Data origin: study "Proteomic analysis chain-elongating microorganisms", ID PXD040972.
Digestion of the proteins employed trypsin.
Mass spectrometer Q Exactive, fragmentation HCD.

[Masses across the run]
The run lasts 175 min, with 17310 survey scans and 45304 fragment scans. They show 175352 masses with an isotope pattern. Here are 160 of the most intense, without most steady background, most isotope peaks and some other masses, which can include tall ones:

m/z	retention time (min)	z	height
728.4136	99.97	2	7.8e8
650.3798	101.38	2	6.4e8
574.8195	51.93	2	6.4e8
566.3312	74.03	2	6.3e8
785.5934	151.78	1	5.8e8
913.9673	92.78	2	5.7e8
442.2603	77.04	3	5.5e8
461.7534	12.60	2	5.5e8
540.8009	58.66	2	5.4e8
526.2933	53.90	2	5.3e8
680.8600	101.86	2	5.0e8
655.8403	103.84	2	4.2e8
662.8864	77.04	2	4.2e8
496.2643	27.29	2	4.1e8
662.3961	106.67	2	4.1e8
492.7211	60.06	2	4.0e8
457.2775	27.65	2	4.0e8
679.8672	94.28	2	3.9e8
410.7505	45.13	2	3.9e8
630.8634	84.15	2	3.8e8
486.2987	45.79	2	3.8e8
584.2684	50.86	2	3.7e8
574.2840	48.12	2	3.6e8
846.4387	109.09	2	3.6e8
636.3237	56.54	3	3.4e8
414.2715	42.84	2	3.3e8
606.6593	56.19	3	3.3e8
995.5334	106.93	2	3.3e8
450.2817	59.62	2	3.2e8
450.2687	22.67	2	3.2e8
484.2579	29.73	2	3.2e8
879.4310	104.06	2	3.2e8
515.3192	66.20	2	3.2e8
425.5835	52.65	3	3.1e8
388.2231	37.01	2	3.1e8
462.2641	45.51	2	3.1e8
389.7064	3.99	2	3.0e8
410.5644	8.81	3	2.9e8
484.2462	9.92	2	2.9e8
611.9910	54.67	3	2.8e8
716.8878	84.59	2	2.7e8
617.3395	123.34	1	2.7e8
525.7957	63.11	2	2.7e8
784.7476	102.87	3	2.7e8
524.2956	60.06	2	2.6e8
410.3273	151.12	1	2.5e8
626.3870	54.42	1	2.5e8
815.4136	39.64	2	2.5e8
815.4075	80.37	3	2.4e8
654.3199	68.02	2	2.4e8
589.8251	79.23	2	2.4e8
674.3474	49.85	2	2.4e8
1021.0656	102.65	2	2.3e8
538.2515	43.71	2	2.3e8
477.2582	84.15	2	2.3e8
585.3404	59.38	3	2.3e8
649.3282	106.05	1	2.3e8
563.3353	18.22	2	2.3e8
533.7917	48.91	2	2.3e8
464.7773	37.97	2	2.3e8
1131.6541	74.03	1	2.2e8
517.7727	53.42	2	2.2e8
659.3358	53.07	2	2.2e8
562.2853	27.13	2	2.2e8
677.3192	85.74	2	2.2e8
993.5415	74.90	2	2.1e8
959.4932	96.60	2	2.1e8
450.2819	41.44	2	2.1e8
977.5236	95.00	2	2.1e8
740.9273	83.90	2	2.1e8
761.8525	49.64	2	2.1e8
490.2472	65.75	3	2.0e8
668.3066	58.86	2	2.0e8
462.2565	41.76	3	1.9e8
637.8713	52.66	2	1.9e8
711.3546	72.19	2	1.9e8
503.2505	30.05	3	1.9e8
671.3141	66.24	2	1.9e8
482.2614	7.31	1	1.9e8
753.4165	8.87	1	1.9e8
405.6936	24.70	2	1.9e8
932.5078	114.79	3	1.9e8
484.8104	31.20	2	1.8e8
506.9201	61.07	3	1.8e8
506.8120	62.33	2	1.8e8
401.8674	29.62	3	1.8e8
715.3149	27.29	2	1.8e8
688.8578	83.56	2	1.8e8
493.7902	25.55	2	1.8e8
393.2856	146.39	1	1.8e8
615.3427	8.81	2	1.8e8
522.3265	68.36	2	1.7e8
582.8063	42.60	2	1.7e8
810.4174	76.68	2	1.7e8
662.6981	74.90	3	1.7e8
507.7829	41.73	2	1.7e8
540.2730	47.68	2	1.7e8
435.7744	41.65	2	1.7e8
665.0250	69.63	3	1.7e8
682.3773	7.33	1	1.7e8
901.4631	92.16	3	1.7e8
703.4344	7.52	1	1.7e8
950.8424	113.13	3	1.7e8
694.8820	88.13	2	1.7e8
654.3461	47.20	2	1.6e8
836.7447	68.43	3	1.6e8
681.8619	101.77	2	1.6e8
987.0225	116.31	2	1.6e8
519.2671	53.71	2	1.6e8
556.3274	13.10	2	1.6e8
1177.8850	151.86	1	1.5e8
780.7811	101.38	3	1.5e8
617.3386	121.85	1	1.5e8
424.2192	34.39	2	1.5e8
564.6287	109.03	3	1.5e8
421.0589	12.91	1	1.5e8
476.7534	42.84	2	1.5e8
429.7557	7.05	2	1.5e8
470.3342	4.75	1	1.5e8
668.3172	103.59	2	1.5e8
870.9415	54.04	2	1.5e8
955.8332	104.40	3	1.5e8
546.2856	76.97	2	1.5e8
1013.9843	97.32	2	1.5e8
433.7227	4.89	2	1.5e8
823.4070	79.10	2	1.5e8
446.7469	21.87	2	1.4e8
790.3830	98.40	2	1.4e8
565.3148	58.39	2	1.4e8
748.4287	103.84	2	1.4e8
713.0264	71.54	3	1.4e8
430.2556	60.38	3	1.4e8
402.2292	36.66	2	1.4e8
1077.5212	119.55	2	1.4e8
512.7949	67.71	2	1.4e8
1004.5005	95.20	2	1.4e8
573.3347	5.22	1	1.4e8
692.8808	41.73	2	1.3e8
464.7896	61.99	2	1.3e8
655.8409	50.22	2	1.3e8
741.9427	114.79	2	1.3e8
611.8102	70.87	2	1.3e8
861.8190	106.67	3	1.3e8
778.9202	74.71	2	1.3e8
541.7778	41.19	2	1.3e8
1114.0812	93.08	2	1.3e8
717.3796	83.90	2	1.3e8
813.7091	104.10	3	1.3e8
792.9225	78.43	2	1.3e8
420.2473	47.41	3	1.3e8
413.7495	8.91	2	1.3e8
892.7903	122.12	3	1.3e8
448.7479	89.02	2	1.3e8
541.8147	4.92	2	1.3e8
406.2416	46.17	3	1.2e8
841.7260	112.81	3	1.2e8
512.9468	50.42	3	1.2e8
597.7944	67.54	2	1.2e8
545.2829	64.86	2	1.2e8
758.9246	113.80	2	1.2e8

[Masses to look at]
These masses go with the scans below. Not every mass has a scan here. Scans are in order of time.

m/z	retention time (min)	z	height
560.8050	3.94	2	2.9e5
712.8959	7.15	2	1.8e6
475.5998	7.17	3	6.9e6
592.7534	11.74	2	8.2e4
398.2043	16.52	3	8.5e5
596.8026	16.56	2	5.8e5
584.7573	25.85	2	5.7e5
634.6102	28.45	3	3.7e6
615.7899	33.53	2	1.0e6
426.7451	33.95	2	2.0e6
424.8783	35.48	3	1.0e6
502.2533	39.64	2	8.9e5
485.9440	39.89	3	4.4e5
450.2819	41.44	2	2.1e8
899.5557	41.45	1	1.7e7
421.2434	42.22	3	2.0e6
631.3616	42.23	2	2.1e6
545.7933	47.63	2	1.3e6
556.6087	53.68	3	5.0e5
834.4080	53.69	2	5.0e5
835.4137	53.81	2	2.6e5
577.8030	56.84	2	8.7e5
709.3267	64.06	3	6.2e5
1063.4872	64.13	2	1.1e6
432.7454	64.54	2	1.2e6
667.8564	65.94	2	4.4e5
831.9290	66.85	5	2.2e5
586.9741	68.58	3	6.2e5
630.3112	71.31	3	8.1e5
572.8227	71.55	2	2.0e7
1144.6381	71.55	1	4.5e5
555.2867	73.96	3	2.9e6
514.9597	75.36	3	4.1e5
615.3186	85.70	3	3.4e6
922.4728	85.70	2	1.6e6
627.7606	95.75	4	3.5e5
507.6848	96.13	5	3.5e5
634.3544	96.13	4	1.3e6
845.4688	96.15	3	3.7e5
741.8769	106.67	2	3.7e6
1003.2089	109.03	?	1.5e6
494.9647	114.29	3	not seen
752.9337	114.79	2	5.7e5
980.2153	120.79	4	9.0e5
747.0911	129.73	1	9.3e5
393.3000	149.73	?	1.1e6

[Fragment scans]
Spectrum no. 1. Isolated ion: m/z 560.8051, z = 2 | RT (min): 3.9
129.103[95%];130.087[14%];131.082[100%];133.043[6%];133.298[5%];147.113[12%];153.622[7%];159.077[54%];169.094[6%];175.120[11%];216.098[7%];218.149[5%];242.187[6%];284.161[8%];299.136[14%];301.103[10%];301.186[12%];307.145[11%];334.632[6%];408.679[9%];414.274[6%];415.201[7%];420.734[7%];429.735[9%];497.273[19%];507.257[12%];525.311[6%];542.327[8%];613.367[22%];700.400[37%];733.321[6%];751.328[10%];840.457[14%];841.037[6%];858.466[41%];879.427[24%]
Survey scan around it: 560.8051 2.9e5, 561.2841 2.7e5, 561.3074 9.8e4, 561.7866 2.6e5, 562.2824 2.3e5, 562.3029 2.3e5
Matched peaks: 147.11 y1 +K, 307.15 y2 +C(cam), 507.26 y4 +SL, 751.33 y6 +ED, 879.43 y7 +K, 242.19 b2 +LK, 129.10 y1-H2O, 130.09 y1-NH3, 733.32 y6-H2O, 133.04 imm C(cam)
Ranking: {"LKKEDSLC(cam)K": "90%"}

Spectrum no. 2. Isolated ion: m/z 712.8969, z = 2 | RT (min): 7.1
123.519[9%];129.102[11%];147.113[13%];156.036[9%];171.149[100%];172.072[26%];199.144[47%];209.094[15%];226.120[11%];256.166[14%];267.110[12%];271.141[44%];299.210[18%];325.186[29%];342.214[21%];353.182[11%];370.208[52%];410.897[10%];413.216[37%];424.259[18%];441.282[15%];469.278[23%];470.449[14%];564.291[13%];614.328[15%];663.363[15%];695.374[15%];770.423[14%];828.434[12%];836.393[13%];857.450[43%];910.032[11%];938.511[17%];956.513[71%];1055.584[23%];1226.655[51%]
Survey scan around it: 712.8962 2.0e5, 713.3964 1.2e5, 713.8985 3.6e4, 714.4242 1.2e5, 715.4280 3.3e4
Matched peaks: 147.11 y1 +K, 413.22 y3 +HE, 770.42 y6 +TQK, 857.45 y7 +S, 956.51 y8 +V, 1055.58 y9 +V, 1226.66 y11 +GN, 663.36 y12++ +V, 199.14 b2 +VV, 256.17 b3 +G, 370.21 b4 +N, 469.28 b5 +V, 129.10 y1-H2O, 938.51 y8-H2O, 353.18 b4-NH3, 171.15 a2, 342.21 a4, 441.28 a5, 172.07 int GN, 267.11 int HE, 271.14 int VGN
Ranking: {"VVGNVVSTQKHEK": "99%"}

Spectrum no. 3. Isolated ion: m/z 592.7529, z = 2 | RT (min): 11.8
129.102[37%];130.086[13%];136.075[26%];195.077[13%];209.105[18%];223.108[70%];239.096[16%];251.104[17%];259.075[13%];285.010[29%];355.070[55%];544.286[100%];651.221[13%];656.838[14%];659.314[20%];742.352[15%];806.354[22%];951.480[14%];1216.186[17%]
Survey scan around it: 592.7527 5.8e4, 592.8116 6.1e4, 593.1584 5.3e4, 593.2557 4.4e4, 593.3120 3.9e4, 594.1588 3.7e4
Matched peaks: 544.29 y5, 659.31 y6 +D, 806.35 y7 +M(ox), 251.10 b2 +SY, 742.35 y7-CH4SO, 223.11 a2, 136.08 imm Y
Ranking: {"SYQM(ox)DPANSR": "90%"}

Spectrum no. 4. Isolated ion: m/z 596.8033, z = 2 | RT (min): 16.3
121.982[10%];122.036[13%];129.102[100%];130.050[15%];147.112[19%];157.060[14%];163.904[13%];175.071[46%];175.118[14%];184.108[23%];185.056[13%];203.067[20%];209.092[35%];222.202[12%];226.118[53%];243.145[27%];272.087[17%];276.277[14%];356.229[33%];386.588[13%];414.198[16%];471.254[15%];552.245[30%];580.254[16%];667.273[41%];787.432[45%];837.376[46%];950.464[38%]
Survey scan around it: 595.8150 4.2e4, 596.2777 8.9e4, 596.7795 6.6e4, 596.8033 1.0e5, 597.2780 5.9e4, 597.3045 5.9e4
Matched peaks: 147.11 y1 +K, 552.25 y5, 667.27 y6 +N(deam), 837.38 y8 +GL, 950.46 y9 +L, 243.15 b2 +NK, 356.23 b3 +L, 129.10 y1-H2O, 226.12 b2-NH3
Ranking: {"NKLGLN(deam)GSC(cam)TK": "98%"}

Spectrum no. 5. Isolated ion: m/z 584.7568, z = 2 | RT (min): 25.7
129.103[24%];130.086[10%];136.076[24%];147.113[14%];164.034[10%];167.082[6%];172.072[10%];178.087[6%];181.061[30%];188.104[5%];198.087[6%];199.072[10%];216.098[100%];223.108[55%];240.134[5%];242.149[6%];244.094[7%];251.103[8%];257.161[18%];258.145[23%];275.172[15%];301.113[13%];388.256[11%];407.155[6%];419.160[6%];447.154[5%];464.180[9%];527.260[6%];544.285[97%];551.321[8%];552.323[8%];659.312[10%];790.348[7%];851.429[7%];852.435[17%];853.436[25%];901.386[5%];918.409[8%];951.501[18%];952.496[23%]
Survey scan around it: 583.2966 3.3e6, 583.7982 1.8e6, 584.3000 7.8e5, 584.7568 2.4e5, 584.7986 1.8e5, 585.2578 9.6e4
Relative to scan 3, this peptide measures about 15.99 Da lighter. Recurring here: scan 3's b2, y5 and y6. Moved by the same mass: that scan's y7 to 790.35.
Matched peaks: 544.29 y5, 659.31 y6 +D, 790.35 y7 +M, 918.41 y8 +Q, 251.10 b2 +SY, 527.26 y5-NH3, 901.39 y8-NH3, 223.11 a2, 136.08 imm Y
Ranking: {"SYQMDPANSR": "90%"}

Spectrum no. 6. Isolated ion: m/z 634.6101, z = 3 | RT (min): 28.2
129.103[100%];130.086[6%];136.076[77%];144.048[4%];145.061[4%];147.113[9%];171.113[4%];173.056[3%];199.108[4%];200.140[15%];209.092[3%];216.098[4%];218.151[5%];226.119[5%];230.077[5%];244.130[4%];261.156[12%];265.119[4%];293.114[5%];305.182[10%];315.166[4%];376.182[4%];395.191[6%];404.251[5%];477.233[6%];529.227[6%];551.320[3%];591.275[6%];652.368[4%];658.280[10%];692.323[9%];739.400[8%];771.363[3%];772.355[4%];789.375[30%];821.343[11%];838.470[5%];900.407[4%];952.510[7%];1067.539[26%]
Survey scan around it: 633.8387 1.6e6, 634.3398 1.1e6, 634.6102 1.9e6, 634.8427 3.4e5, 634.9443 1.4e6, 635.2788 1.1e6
Matched peaks: 147.11 y1 +K, 261.16 y2 +N, 376.18 y3 +D, 477.23 y4 +T, 591.28 y5 +N, 692.32 y6 +T, 789.38 y7 +P, 395.19 y7++, 173.06 b2 +DG, 658.28 b7, 821.34 b8 +Y, 129.10 y1-H2O, 130.09 y1-NH3, 244.13 y2-NH3, 771.36 y7-H2O, 772.36 y7-NH3, 900.41 y8-H2O, 145.06 a2, 171.11 int PT-CO, 199.11 int PT, 216.10 int TN, 230.08 int DN, 265.12 int YE-CO, 293.11 int YE, 529.23 int PTNTD, 136.08 imm Y
Ranking: {"DGN(deam)GKNAYYEPTNTDNK": "75%", "DGNGKN(deam)AYYEPTNTDNK": "15%"}
The fragments leave the site open.

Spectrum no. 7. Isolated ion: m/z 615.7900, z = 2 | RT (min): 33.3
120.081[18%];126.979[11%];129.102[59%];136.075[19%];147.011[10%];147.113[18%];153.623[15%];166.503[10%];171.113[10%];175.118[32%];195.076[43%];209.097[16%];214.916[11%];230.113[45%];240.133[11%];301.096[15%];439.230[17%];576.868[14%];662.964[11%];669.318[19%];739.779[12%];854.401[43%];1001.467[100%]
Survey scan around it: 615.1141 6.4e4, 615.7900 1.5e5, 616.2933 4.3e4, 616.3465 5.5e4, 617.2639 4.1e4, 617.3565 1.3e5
Matched peaks: 175.12 y1 +R, 439.23 y3 +TY, 669.32 y5 +TE, 854.40 y7 +GQ, 1001.47 y8 +F, 230.11 b2 +TQ, 120.08 imm F, 136.08 imm Y
Ranking: {"TQFGQTETYR": "90%"}

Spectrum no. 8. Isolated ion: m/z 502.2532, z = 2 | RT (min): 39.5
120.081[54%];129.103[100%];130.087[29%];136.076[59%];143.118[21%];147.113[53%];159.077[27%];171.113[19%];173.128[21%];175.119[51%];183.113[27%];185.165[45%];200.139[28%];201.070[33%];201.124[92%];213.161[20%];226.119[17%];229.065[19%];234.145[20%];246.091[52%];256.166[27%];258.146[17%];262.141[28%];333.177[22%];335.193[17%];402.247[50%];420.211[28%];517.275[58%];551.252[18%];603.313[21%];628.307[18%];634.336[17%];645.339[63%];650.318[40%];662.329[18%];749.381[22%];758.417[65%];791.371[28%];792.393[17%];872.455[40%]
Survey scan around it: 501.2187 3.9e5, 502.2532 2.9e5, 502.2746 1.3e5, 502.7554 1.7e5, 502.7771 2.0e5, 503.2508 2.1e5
Matched peaks: 175.12 y1 +R, 402.25 y3 +NI, 517.28 y4 +D, 645.34 y5 +Q, 758.42 y6 +L, 872.46 y7 +N, 246.09 b2 +MN, 628.31 y5-NH3, 229.07 b2-NH3
Ranking: {"MNLQDNIR": "99%"}

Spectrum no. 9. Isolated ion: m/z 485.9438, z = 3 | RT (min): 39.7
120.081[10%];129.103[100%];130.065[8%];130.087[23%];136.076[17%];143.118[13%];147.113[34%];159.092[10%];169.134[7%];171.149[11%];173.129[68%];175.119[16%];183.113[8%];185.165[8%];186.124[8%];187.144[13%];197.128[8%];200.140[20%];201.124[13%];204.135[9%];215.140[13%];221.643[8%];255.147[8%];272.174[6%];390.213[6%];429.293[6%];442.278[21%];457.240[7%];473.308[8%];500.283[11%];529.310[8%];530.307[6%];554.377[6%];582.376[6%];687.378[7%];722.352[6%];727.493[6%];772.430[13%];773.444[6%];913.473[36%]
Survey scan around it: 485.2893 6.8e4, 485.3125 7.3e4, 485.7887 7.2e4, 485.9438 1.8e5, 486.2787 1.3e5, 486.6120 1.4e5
Matched peaks: 175.12 y1 +R, 442.28 y4 +PAV, 221.64 y4++, 529.31 y5 +S, 687.38 y7 +GT, 913.47 y9 +PE, 457.24 y9++, 201.12 b2 +SL, 183.11 b2-H2O, 173.13 a2
Ranking: {"SLTLKPEGTSPAVR": "90%"}

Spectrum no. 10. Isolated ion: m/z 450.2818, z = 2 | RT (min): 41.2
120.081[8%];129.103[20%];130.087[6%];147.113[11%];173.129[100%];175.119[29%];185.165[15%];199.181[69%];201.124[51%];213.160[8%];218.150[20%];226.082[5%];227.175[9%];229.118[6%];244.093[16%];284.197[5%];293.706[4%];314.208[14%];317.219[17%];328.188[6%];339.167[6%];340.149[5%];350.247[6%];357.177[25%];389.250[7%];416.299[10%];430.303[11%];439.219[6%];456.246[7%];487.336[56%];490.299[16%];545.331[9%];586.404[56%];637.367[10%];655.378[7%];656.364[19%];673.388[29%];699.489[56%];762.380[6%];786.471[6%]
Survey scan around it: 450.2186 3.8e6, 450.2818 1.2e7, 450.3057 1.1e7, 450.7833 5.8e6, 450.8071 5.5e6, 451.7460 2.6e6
Matched peaks: 147.11 y1 +K, 218.15 y2 +A, 317.22 y3 +V, 430.30 y4 +I, 545.33 y5 +D, 673.39 y6 +Q, 786.47 y7 +I, 227.18 b2 +LI, 129.10 y1-H2O, 130.09 y1-NH3, 201.12 y2-NH3, 655.38 y6-H2O, 656.36 y6-NH3, 199.18 a2, 284.20 int IVA, 328.19 int DIV, 357.18 int IQD, 456.25 int QDIV
Ranking: {"LIQDIVAK": "99%"}

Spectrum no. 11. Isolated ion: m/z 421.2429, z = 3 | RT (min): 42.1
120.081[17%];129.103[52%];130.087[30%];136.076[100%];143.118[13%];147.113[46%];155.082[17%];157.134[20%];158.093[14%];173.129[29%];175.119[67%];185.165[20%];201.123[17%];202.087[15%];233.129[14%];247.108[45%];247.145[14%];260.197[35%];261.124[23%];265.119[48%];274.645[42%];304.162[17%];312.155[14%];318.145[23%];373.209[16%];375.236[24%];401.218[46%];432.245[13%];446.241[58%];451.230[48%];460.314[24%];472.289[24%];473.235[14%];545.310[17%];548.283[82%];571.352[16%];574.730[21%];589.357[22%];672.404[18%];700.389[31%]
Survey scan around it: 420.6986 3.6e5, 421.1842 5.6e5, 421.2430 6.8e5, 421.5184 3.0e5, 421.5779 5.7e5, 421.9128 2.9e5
Matched peaks: 147.11 y1 +K, 260.20 y2 +L, 460.31 y4 +SL, 589.36 y5 +E, 446.24 b4, 545.31 b5 +V, 129.10 y1-H2O, 130.09 y1-NH3, 571.35 y5-H2O, 700.39 y6-NH3, 318.15 int GPY, 136.08 imm Y
Ranking: {"KGPYVQESLLK": "99%"}

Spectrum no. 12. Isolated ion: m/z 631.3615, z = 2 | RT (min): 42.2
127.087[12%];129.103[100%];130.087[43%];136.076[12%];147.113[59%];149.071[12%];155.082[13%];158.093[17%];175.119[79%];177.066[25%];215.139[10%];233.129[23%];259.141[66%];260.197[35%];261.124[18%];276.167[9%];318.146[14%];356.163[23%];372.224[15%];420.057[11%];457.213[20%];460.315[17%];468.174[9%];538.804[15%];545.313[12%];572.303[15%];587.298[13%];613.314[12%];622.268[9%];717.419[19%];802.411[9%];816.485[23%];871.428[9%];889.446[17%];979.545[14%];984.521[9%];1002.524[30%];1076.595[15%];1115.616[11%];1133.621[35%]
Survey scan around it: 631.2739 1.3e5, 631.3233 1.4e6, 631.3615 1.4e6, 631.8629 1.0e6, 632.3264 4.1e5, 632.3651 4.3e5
Same neutral mass as scan 11, at another charge and at about the same time. Recurring here: that scan's b5, y1, y2 and y4.
Matched peaks: 147.11 y1 +K, 260.20 y2 +L, 460.32 y4 +SL, 717.42 y6 +QE, 816.49 y7 +V, 979.55 y8 +Y, 1076.60 y9 +P, 538.80 y9++, 1133.62 y10 +G, 545.31 b5, 802.41 b7 +QE, 889.45 b8 +S, 1002.52 b9 +L, 1115.62 b10 +L, 129.10 y1-H2O, 130.09 y1-NH3, 871.43 b8-H2O, 984.52 b9-H2O, 127.09 int GP-CO, 155.08 int GP, 233.13 int PY-CO, 261.12 int PY, 318.15 int GPY, 136.08 imm Y
Ranking: {"KGPYVQESLLK": "99%"}

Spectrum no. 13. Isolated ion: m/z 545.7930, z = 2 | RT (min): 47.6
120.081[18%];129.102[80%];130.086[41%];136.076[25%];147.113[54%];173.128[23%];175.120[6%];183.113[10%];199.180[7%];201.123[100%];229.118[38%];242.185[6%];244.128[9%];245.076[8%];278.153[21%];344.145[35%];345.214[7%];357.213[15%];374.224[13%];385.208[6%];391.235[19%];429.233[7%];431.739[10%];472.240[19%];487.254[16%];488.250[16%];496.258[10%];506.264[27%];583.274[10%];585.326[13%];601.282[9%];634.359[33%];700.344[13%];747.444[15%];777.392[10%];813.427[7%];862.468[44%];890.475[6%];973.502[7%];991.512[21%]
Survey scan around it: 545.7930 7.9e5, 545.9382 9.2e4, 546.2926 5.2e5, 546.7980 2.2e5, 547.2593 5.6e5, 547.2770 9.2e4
Matched peaks: 147.11 y1 +K, 278.15 y2 +M, 391.24 y3 +I, 506.26 y4 +D, 634.36 y5 +K, 747.44 y6 +I, 374.22 y6++, 862.47 y7 +D, 431.74 y7++, 991.51 y8 +E, 496.26 y8++, 229.12 b2 +VE, 344.15 b3 +D, 585.33 b5 +IK, 700.34 b6 +D, 813.43 b7 +I, 129.10 y1-H2O, 130.09 y1-NH3, 488.25 y4-H2O, 973.50 y8-H2O, 487.25 y8-H2O++, 201.12 a2, 242.19 int IK, 244.13 int KD, 245.08 int ED, 357.21 int DIK, 472.24 int DIKD
Ranking: {"VEDIKDIMK": "99%"}

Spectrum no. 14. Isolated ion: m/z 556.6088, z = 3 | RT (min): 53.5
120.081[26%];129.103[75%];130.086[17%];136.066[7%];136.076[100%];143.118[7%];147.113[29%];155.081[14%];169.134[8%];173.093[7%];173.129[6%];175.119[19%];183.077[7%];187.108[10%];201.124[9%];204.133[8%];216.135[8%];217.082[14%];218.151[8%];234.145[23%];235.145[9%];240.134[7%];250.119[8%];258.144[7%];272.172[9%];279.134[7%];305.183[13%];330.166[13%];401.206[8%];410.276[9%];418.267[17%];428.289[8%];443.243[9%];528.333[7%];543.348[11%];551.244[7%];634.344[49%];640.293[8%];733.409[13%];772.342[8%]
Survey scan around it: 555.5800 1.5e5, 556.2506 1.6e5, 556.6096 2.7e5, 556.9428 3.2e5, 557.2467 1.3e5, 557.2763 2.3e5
Matched peaks: 147.11 y1 +K, 234.15 y2 +S, 305.18 y3 +A, 418.27 y4 +L, 634.34 y6 +SE, 733.41 y7 +V, 772.34 b7, 129.10 y1-H2O, 130.09 y1-NH3, 216.14 y2-H2O, 201.12 y4-NH3++, 183.08 b2-H2O, 640.29 b6-H2O, 173.09 a2, 187.11 int VS, 217.08 int SE, 240.13 int EK-H2O, 258.14 int EK, 330.17 int SEL, 401.21 int SELA, 136.08 imm Y
Ranking: {"EAEKEANYVSELASK": "99%"}

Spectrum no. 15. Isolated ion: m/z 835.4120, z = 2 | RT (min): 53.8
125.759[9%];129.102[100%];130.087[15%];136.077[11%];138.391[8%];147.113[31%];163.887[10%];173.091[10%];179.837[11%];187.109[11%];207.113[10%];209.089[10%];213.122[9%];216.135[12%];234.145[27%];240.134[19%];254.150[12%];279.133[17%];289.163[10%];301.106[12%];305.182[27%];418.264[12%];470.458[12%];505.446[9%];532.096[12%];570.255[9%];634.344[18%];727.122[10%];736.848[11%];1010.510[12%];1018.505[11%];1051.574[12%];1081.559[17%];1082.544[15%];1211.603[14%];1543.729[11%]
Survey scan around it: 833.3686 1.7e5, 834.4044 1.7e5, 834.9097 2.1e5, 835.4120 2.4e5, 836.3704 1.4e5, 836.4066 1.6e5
Matched peaks: 147.11 y1 +K, 234.15 y2 +S, 305.18 y3 +A, 418.26 y4 +L, 634.34 y6 +SE, 1010.51 y9 +NYV, 1081.56 y10 +A, 129.10 y1-H2O, 130.09 y1-NH3, 216.14 y2-H2O, 173.09 a2, 136.08 imm Y
Ranking: {"EAEKEANYVSELASK as its M+2 isotope": "99%"}

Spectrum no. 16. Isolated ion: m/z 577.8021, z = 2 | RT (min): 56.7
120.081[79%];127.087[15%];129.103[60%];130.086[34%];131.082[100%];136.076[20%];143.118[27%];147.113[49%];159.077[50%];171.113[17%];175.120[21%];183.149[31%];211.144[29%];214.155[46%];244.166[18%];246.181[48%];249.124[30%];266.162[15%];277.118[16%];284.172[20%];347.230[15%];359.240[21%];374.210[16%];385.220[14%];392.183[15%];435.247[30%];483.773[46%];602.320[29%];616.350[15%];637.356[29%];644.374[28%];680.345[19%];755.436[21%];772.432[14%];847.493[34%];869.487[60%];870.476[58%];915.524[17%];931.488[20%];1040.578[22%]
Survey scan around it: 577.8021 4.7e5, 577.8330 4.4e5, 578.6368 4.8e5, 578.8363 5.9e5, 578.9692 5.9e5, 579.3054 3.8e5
Matched peaks: 175.12 y1 +R, 359.24 y3 +AL, 644.37 y6 +AVD, 772.43 y7 +Q, 869.49 y8 +P, 435.25 y8++, 483.77 y9++ +P
Ranking: {"MGPPQAVDALR": "99%"}

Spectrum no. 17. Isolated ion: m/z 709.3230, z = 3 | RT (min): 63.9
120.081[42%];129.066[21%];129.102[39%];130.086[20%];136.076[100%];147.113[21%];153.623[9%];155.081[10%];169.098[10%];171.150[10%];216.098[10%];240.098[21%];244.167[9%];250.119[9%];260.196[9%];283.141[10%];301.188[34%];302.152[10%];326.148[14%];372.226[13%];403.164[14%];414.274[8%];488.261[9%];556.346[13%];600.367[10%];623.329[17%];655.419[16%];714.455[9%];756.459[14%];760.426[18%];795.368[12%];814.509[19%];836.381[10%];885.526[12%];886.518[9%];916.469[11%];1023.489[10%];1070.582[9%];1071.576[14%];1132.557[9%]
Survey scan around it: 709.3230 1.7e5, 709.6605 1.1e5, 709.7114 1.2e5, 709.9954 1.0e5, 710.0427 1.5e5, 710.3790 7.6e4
Matched peaks: 147.11 y1 +K, 260.20 y2 +I, 760.43 y7, 1132.56 y10 +ENE, 240.10 b2 +(pyro)-QQ, 403.16 b3 +Y, 129.10 y1-H2O, 130.09 y1-NH3, 556.35 y5-H2O, 136.08 imm Y
Ranking: {"(pyro)-QQYGENYKENEDAVNTIK": "90%"}

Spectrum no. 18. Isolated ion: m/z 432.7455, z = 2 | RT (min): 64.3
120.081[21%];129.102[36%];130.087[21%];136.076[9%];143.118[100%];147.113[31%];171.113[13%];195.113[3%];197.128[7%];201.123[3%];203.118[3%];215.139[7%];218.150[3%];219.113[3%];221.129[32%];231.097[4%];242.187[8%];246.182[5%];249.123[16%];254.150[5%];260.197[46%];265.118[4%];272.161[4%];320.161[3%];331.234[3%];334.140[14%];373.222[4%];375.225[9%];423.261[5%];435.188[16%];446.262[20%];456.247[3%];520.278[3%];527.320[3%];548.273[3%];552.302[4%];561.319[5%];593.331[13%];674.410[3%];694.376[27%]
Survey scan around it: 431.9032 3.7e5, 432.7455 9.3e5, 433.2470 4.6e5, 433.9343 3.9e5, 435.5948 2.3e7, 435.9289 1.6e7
Matched peaks: 147.11 y1 +K, 260.20 y2 +L, 375.23 y3 +D, 446.26 y4 +A, 593.33 y5 +F, 694.38 y6 +T, 171.11 b2 +GI, 272.16 b3 +T, 129.10 y1-H2O, 130.09 y1-NH3, 242.19 y2-H2O, 254.15 b3-H2O, 143.12 a2, 197.13 int IT-H2O, 215.14 int IT, 219.11 int FA, 221.13 int TF-CO, 249.12 int TF, 320.16 int TFA, 334.14 int FAD, 435.19 int TFAD, 120.08 imm F
Ranking: {"GITFADLK": "99%"}

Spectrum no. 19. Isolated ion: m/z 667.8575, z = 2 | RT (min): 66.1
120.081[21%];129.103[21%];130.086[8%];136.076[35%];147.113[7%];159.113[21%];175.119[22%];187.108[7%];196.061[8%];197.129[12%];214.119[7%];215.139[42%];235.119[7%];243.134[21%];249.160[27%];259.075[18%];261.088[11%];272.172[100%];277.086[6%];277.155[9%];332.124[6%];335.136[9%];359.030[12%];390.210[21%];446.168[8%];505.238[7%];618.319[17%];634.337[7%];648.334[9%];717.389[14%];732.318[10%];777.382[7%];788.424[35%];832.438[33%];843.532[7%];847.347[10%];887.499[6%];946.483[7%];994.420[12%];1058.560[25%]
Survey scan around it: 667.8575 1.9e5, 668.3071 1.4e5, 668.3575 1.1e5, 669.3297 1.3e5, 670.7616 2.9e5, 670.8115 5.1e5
Matched peaks: 175.12 y1 +R, 390.21 y4 +SGA, 505.24 y5 +D, 788.42 y8 +AVL, 887.50 y9 +V, 1058.56 y11 +GN, 277.16 b2 +LY, 618.32 b6, 717.39 b7 +V, 249.16 a2, 335.14 int YGN, 136.08 imm Y
Ranking: {"LYGNVAVLDSGAR": "99%"}

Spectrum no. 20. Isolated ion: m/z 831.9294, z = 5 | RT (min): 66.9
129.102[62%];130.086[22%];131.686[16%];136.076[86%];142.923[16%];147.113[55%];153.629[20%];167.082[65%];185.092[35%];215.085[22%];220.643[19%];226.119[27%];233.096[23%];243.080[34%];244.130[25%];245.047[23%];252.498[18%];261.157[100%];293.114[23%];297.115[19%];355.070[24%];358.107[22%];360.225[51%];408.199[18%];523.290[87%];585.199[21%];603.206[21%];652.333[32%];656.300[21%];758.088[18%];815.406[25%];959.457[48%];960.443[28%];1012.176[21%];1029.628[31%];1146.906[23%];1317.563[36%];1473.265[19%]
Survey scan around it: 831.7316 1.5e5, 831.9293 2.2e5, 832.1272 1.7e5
Matched peaks: none
Ranking: unknown

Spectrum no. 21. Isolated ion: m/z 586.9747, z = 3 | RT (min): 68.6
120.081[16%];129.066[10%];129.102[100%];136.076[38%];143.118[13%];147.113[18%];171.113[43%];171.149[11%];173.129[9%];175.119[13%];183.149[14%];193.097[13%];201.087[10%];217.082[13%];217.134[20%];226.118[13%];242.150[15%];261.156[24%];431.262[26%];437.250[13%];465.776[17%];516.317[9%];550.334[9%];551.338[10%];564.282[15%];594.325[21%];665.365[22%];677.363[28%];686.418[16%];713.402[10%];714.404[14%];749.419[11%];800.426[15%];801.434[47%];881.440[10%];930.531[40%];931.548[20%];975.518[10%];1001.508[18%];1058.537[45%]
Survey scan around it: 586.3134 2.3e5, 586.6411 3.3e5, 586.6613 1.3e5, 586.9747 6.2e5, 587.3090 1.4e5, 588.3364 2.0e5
Matched peaks: 147.11 y1 +K, 261.16 y2 +N, 431.26 y4 +GL, 594.33 y5 +Y, 665.37 y6 +A, 881.44 y8 +SE, 677.36 b6, 129.10 y1-H2O, 183.15 a2, 564.28 int PTHVE, 136.08 imm Y
Ranking: {"LPTHVEISSEAYGLNK as its M+1 isotope": "90%"}

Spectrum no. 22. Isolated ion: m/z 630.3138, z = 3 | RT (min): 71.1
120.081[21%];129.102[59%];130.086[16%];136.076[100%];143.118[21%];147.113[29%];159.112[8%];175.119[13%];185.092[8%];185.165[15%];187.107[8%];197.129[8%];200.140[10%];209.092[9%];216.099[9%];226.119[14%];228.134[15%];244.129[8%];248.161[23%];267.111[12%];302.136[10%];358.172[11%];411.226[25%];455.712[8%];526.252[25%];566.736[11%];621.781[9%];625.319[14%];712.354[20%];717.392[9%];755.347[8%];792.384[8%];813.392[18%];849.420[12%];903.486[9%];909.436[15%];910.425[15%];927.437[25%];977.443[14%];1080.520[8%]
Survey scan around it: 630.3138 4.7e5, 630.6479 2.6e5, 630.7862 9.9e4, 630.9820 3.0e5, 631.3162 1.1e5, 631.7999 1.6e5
Matched peaks: 147.11 y1 +K, 248.16 y2 +T, 411.23 y3 +Y, 526.25 y4 +D, 625.32 y5 +V, 712.35 y6 +S, 813.39 y7 +T, 927.44 y8 +N, 244.13 b2 +DK, 358.17 b3 +N, 792.38 b7, 849.42 b8 +G, 129.10 y1-H2O, 130.09 y1-NH3, 909.44 y8-H2O, 910.43 y8-NH3, 455.71 y8-NH3++, 1080.52 y10-NH3, 226.12 b2-H2O, 159.11 int SV-CO, 187.11 int SV, 200.14 int NL-CO, 216.10 int NT, 228.13 int NL, 302.14 int SVD, 136.08 imm Y
Ranking: {"DKNLSAYGLNTSVDYTK": "99%"}

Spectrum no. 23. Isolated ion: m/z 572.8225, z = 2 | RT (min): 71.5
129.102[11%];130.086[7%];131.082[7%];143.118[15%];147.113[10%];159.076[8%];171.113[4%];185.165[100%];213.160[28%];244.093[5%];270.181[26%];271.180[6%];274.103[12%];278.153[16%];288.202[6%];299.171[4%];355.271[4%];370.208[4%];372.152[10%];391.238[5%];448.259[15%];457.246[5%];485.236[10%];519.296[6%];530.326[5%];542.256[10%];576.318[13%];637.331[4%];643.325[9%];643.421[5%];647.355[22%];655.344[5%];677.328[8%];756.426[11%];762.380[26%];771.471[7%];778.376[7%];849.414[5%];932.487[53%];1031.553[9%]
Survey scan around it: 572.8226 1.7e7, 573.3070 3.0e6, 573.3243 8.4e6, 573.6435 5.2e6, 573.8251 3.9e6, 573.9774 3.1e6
Matched peaks: 147.11 y1 +K, 278.15 y2 +M, 391.24 y3 +I, 448.26 y4 +G, 519.30 y5 +A, 576.32 y6 +G, 647.36 y7 +A, 762.38 y8 +D, 932.49 y10 +GI, 1031.55 y11 +V, 213.16 b2 +IV, 270.18 b3 +G, 129.10 y1-H2O, 130.09 y1-NH3, 185.17 a2, 143.12 int GI-CO, 171.11 int GI, 244.09 int DAG, 299.17 int GAGI
Ranking: {"IVGIDAGAGIMK": "99%"}

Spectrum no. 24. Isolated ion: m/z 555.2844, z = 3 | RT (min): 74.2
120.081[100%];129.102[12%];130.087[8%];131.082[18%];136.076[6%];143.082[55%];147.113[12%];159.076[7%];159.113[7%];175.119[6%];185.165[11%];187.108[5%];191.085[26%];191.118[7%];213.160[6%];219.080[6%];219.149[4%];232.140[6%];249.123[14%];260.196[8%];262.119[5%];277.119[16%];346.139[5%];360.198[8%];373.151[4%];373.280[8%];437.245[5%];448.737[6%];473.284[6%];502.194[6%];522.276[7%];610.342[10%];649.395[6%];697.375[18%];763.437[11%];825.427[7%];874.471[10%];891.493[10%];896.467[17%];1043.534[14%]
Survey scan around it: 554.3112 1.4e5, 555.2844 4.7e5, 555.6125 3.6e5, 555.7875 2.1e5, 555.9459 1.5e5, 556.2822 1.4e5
Matched peaks: 147.11 y1 +K, 260.20 y2 +L, 373.28 y3 +L, 649.40 y5 +FE, 763.44 y6 +N, 891.49 y7 +Q, 129.10 y1-H2O, 130.09 y1-NH3, 874.47 y7-NH3, 437.25 y7-H2O++, 120.08 imm F
Ranking: {"QVGARNM(ox)QNFELLK": "75%"}

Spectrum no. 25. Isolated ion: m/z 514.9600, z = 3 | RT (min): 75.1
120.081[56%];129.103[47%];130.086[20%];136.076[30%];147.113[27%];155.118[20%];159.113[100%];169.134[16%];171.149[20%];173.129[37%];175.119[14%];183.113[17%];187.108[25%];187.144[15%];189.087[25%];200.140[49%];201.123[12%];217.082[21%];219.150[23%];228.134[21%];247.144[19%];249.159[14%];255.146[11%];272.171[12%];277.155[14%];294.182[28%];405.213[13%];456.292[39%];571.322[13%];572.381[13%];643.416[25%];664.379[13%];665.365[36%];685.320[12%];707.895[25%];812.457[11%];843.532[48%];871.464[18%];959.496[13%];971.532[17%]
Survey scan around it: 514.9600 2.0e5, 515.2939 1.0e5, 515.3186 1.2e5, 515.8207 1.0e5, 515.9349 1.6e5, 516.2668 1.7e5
Matched peaks: 147.11 y1 +K, 871.46 y9, 228.13 b2 +NL, 129.10 y1-H2O, 130.09 y1-NH3, 201.12 y2-NH3, 812.46 b8-H2O, 200.14 a2, 120.08 imm F
Ranking: {"NLFVVVASSHGTLAK": "60%"}

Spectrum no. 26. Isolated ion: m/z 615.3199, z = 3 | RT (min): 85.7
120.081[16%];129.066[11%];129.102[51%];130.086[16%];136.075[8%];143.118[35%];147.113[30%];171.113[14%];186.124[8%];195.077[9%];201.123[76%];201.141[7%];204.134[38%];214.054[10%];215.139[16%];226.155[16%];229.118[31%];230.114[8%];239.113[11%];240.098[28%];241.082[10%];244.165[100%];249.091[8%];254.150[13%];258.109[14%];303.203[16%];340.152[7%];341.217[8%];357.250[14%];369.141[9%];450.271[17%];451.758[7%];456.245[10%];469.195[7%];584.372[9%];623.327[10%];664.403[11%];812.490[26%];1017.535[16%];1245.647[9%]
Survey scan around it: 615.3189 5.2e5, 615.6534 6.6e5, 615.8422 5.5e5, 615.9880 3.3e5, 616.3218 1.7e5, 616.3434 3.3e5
Matched peaks: 147.11 y1 +K, 244.17 y2 +P, 357.25 y3 +L, 584.37 y5 +NL, 812.49 y7 +DI, 129.10 y1-H2O, 130.09 y1-NH3, 226.16 y2-H2O, 341.22 int INL, 456.25 int DINL, 136.08 imm Y
Ranking: {"EYYRGLTM(ox)DINLLPK as its M+2 isotope": "90%"}

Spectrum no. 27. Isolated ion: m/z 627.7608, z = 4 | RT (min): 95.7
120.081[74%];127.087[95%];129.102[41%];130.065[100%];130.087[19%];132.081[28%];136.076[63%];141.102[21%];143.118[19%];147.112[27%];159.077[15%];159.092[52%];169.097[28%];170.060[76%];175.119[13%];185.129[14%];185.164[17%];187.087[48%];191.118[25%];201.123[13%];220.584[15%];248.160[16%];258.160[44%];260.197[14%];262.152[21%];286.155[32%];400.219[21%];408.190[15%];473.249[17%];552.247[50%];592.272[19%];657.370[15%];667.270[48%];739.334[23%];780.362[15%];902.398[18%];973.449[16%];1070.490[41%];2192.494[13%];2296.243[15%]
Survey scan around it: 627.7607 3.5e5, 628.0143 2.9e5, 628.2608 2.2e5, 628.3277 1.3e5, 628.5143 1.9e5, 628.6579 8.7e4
Matched peaks: none
Ranking: no reliable match

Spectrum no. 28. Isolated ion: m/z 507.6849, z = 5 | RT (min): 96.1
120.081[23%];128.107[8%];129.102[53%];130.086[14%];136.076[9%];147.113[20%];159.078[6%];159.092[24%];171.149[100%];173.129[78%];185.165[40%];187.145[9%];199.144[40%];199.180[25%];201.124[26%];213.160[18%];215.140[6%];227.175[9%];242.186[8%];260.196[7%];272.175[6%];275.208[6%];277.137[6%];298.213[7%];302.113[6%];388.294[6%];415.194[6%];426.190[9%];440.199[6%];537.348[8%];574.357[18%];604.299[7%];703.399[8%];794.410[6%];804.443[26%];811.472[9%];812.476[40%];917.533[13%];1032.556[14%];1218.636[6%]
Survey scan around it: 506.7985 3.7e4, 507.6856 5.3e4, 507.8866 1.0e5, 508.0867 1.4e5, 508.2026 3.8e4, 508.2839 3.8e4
Matched peaks: 147.11 y1 +K, 275.21 y2 +K, 388.29 y3 +L, 574.36 y5 +GE, 703.40 y6 +E, 804.44 y7 +T, 917.53 y8 +I, 1032.56 y9 +D, 1218.64 y10 +W, 199.14 b2 +VV, 298.21 b3 +V, 129.10 y1-H2O, 130.09 y1-NH3, 171.15 a2, 185.17 int VL-CO, 187.15 int IT-CO, 199.18 int LL-CO, 213.16 int VL, 215.14 int IT, 227.18 int LL, 242.19 int KL, 302.11 int WD, 415.19 int LWD, 159.09 imm W
Ranking: {"VVVLLGQNHDKLWDITEGELKK": "99%"}

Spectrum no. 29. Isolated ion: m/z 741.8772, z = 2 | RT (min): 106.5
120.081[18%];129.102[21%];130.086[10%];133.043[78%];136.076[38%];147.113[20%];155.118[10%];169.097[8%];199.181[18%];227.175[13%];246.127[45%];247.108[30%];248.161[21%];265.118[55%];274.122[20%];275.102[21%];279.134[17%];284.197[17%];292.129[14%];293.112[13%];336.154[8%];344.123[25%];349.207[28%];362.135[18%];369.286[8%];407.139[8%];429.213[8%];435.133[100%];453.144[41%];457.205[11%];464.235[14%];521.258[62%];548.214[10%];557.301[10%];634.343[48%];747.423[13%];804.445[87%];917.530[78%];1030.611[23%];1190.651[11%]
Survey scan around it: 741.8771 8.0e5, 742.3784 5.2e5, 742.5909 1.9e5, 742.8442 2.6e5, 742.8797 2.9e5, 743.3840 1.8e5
Matched peaks: 147.11 y1 +K, 248.16 y2 +T, 349.21 y3 +T, 464.24 y4 +D, 521.26 y5 +G, 634.34 y6 +I, 747.42 y7 +L, 804.45 y8 +G, 917.53 y9 +L, 1030.61 y10 +I, 1190.65 y11 +C(cam), 293.11 b2 +EY, 453.14 b3 +C(cam), 129.10 y1-H2O, 130.09 y1-NH3, 275.10 b2-H2O, 435.13 b3-H2O, 548.21 b4-H2O, 265.12 a2, 199.18 int IL-CO, 227.18 int IL, 246.13 int C(cam)I-CO, 274.12 int C(cam)I, 284.20 int ILG, 133.04 imm C(cam), 136.08 imm Y
Ranking: {"EYC(cam)ILGLIGDTTK": "99%"}

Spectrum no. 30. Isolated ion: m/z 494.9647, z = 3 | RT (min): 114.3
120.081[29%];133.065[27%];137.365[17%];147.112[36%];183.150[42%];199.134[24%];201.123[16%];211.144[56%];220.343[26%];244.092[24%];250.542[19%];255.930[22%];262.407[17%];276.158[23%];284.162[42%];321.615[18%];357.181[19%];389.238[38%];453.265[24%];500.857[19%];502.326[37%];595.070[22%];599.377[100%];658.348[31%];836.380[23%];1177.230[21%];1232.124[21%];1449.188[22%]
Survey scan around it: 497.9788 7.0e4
Matched peaks: 147.11 y1 +K, 276.16 y2 +E, 389.24 y3 +L, 502.33 y4 +L, 599.38 y5 +P, 201.12 b2 +IS, 658.35 b6, 284.16 b3-H2O
Ranking: {"ISTIQDILPLLEK": "99%"}

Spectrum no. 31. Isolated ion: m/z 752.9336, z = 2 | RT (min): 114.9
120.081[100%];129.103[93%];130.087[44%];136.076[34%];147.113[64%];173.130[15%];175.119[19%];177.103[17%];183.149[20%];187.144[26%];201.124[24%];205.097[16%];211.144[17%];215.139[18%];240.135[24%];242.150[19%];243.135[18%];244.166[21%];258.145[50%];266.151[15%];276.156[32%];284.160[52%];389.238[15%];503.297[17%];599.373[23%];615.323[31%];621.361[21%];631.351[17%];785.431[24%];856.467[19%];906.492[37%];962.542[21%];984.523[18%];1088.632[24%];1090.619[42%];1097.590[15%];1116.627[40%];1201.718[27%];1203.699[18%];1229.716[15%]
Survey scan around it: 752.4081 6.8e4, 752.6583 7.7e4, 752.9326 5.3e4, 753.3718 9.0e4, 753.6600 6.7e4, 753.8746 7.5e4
Relative to scan 30, the neutral mass is about 21.98 Da heavier. The peaks in common include that scan's b2, y1, y2, y3 and y5.
Matched peaks: 147.11 y1 +K, 276.16 y2 +E, 389.24 y3 +L, 599.37 y5 +PL, 1090.62 y9, 1203.70 y10 +I, 201.12 b2 +IS, 906.49 b8, 1116.63 b10 +PL, 1229.72 b11 +L, 129.10 y1-H2O, 130.09 y1-NH3, 258.15 y2-H2O, 284.16 b3-H2O, 173.13 a2, 1088.63 a10, 1201.72 a11, 183.15 int LP-CO, 187.14 int TI-CO, 211.14 int LP, 215.14 int TI, 242.15 int IQ, 243.14 int LE
Ranking: {"ISTIQDILPLLEK with a sodium ion in place of a proton (+21.982 Da); the site is not settled": "90%"}

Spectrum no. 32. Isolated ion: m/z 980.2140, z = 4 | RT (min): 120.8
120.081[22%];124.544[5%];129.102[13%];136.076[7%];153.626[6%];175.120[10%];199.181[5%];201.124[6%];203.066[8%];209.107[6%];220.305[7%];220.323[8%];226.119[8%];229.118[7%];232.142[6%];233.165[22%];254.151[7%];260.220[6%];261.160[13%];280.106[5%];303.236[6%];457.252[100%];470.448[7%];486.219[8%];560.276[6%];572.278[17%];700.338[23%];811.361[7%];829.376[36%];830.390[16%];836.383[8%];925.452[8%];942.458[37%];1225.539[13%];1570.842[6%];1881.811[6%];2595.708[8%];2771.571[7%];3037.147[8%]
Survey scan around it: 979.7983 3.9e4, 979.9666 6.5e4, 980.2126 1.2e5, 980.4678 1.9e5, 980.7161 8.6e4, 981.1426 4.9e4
Matched peaks: 175.12 y1 +R, 232.14 y2 +G, 457.25 y4 +PQ, 572.28 y5 +D, 700.34 y6 +Q, 829.38 y7 +E, 942.46 y8 +L, 261.16 b2 +LF, 830.39 b15++, 811.36 y7-H2O, 560.28 b5-H2O, 233.17 a2, 201.12 int VT, 203.07 int SD, 226.12 int PQ, 229.12 int LD, 486.22 int LEQD, 120.08 imm F
Ranking: {"LFTSESVTEGHPDKMC(cam)DQISDAILDAILEQDPQGR as its M+2 isotope": "65%", "LFTSESVTEGHPDKMC(cam)DQ(deam)ISDAILDAILEQDPQGR as its M+1 isotope": "20%"}
The 1 Da shift has two readings: isotope or deamidation.

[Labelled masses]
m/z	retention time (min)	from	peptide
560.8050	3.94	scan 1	LKKEDSLC(cam)K
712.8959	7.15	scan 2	VVGNVVSTQKHEK
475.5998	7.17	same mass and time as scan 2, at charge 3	VVGNVVSTQKHEK
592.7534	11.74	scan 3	SYQM(ox)DPANSR
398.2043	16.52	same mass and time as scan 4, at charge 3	NKLGLN(deam)GSC(cam)TK
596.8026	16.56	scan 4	NKLGLN(deam)GSC(cam)TK
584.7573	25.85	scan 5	SYQMDPANSR
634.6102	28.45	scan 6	DGN(deam)GKNAYYEPTNTDNK (site uncertain)
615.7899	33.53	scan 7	TQFGQTETYR
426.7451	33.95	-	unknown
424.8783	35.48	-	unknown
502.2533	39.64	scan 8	MNLQDNIR
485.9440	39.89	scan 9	SLTLKPEGTSPAVR
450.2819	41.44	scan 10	LIQDIVAK
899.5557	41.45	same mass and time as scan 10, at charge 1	LIQDIVAK
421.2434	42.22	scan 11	KGPYVQESLLK
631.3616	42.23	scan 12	KGPYVQESLLK
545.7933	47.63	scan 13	VEDIKDIMK
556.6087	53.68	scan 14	EAEKEANYVSELASK
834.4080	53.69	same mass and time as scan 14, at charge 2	EAEKEANYVSELASK
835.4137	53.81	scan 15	EAEKEANYVSELASK as its M+2 isotope
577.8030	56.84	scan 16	MGPPQAVDALR
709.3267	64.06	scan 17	(pyro)-QQYGENYKENEDAVNTIK
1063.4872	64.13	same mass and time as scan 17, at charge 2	(pyro)-QQYGENYKENEDAVNTIK
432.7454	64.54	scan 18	GITFADLK
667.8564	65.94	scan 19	LYGNVAVLDSGAR
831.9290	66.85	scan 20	unknown
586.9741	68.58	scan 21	LPTHVEISSEAYGLNK as its M+1 isotope
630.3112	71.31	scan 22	DKNLSAYGLNTSVDYTK
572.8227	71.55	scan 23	IVGIDAGAGIMK
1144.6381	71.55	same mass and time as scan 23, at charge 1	IVGIDAGAGIMK
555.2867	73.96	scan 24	QVGARNM(ox)QNFELLK (uncertain)
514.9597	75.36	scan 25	NLFVVVASSHGTLAK (uncertain)
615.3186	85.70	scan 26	EYYRGLTM(ox)DINLLPK as its M+2 isotope
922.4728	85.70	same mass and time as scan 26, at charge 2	EYYRGLTM(ox)DINLLPK as its M+2 isotope
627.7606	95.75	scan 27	unknown
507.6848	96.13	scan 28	VVVLLGQNHDKLWDITEGELKK
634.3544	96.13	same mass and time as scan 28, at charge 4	VVVLLGQNHDKLWDITEGELKK
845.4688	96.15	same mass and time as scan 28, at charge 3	VVVLLGQNHDKLWDITEGELKK
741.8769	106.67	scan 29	EYC(cam)ILGLIGDTTK
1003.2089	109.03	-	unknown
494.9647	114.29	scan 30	ISTIQDILPLLEK
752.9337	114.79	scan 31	ISTIQDILPLLEK and a sodium ion in place of a proton (+21.982 Da), position not fixed by the fragments
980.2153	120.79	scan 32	LFTSESVTEGHPDKMC(cam)DQISDAILDAILEQDPQGR as its M+2 isotope (uncertain)
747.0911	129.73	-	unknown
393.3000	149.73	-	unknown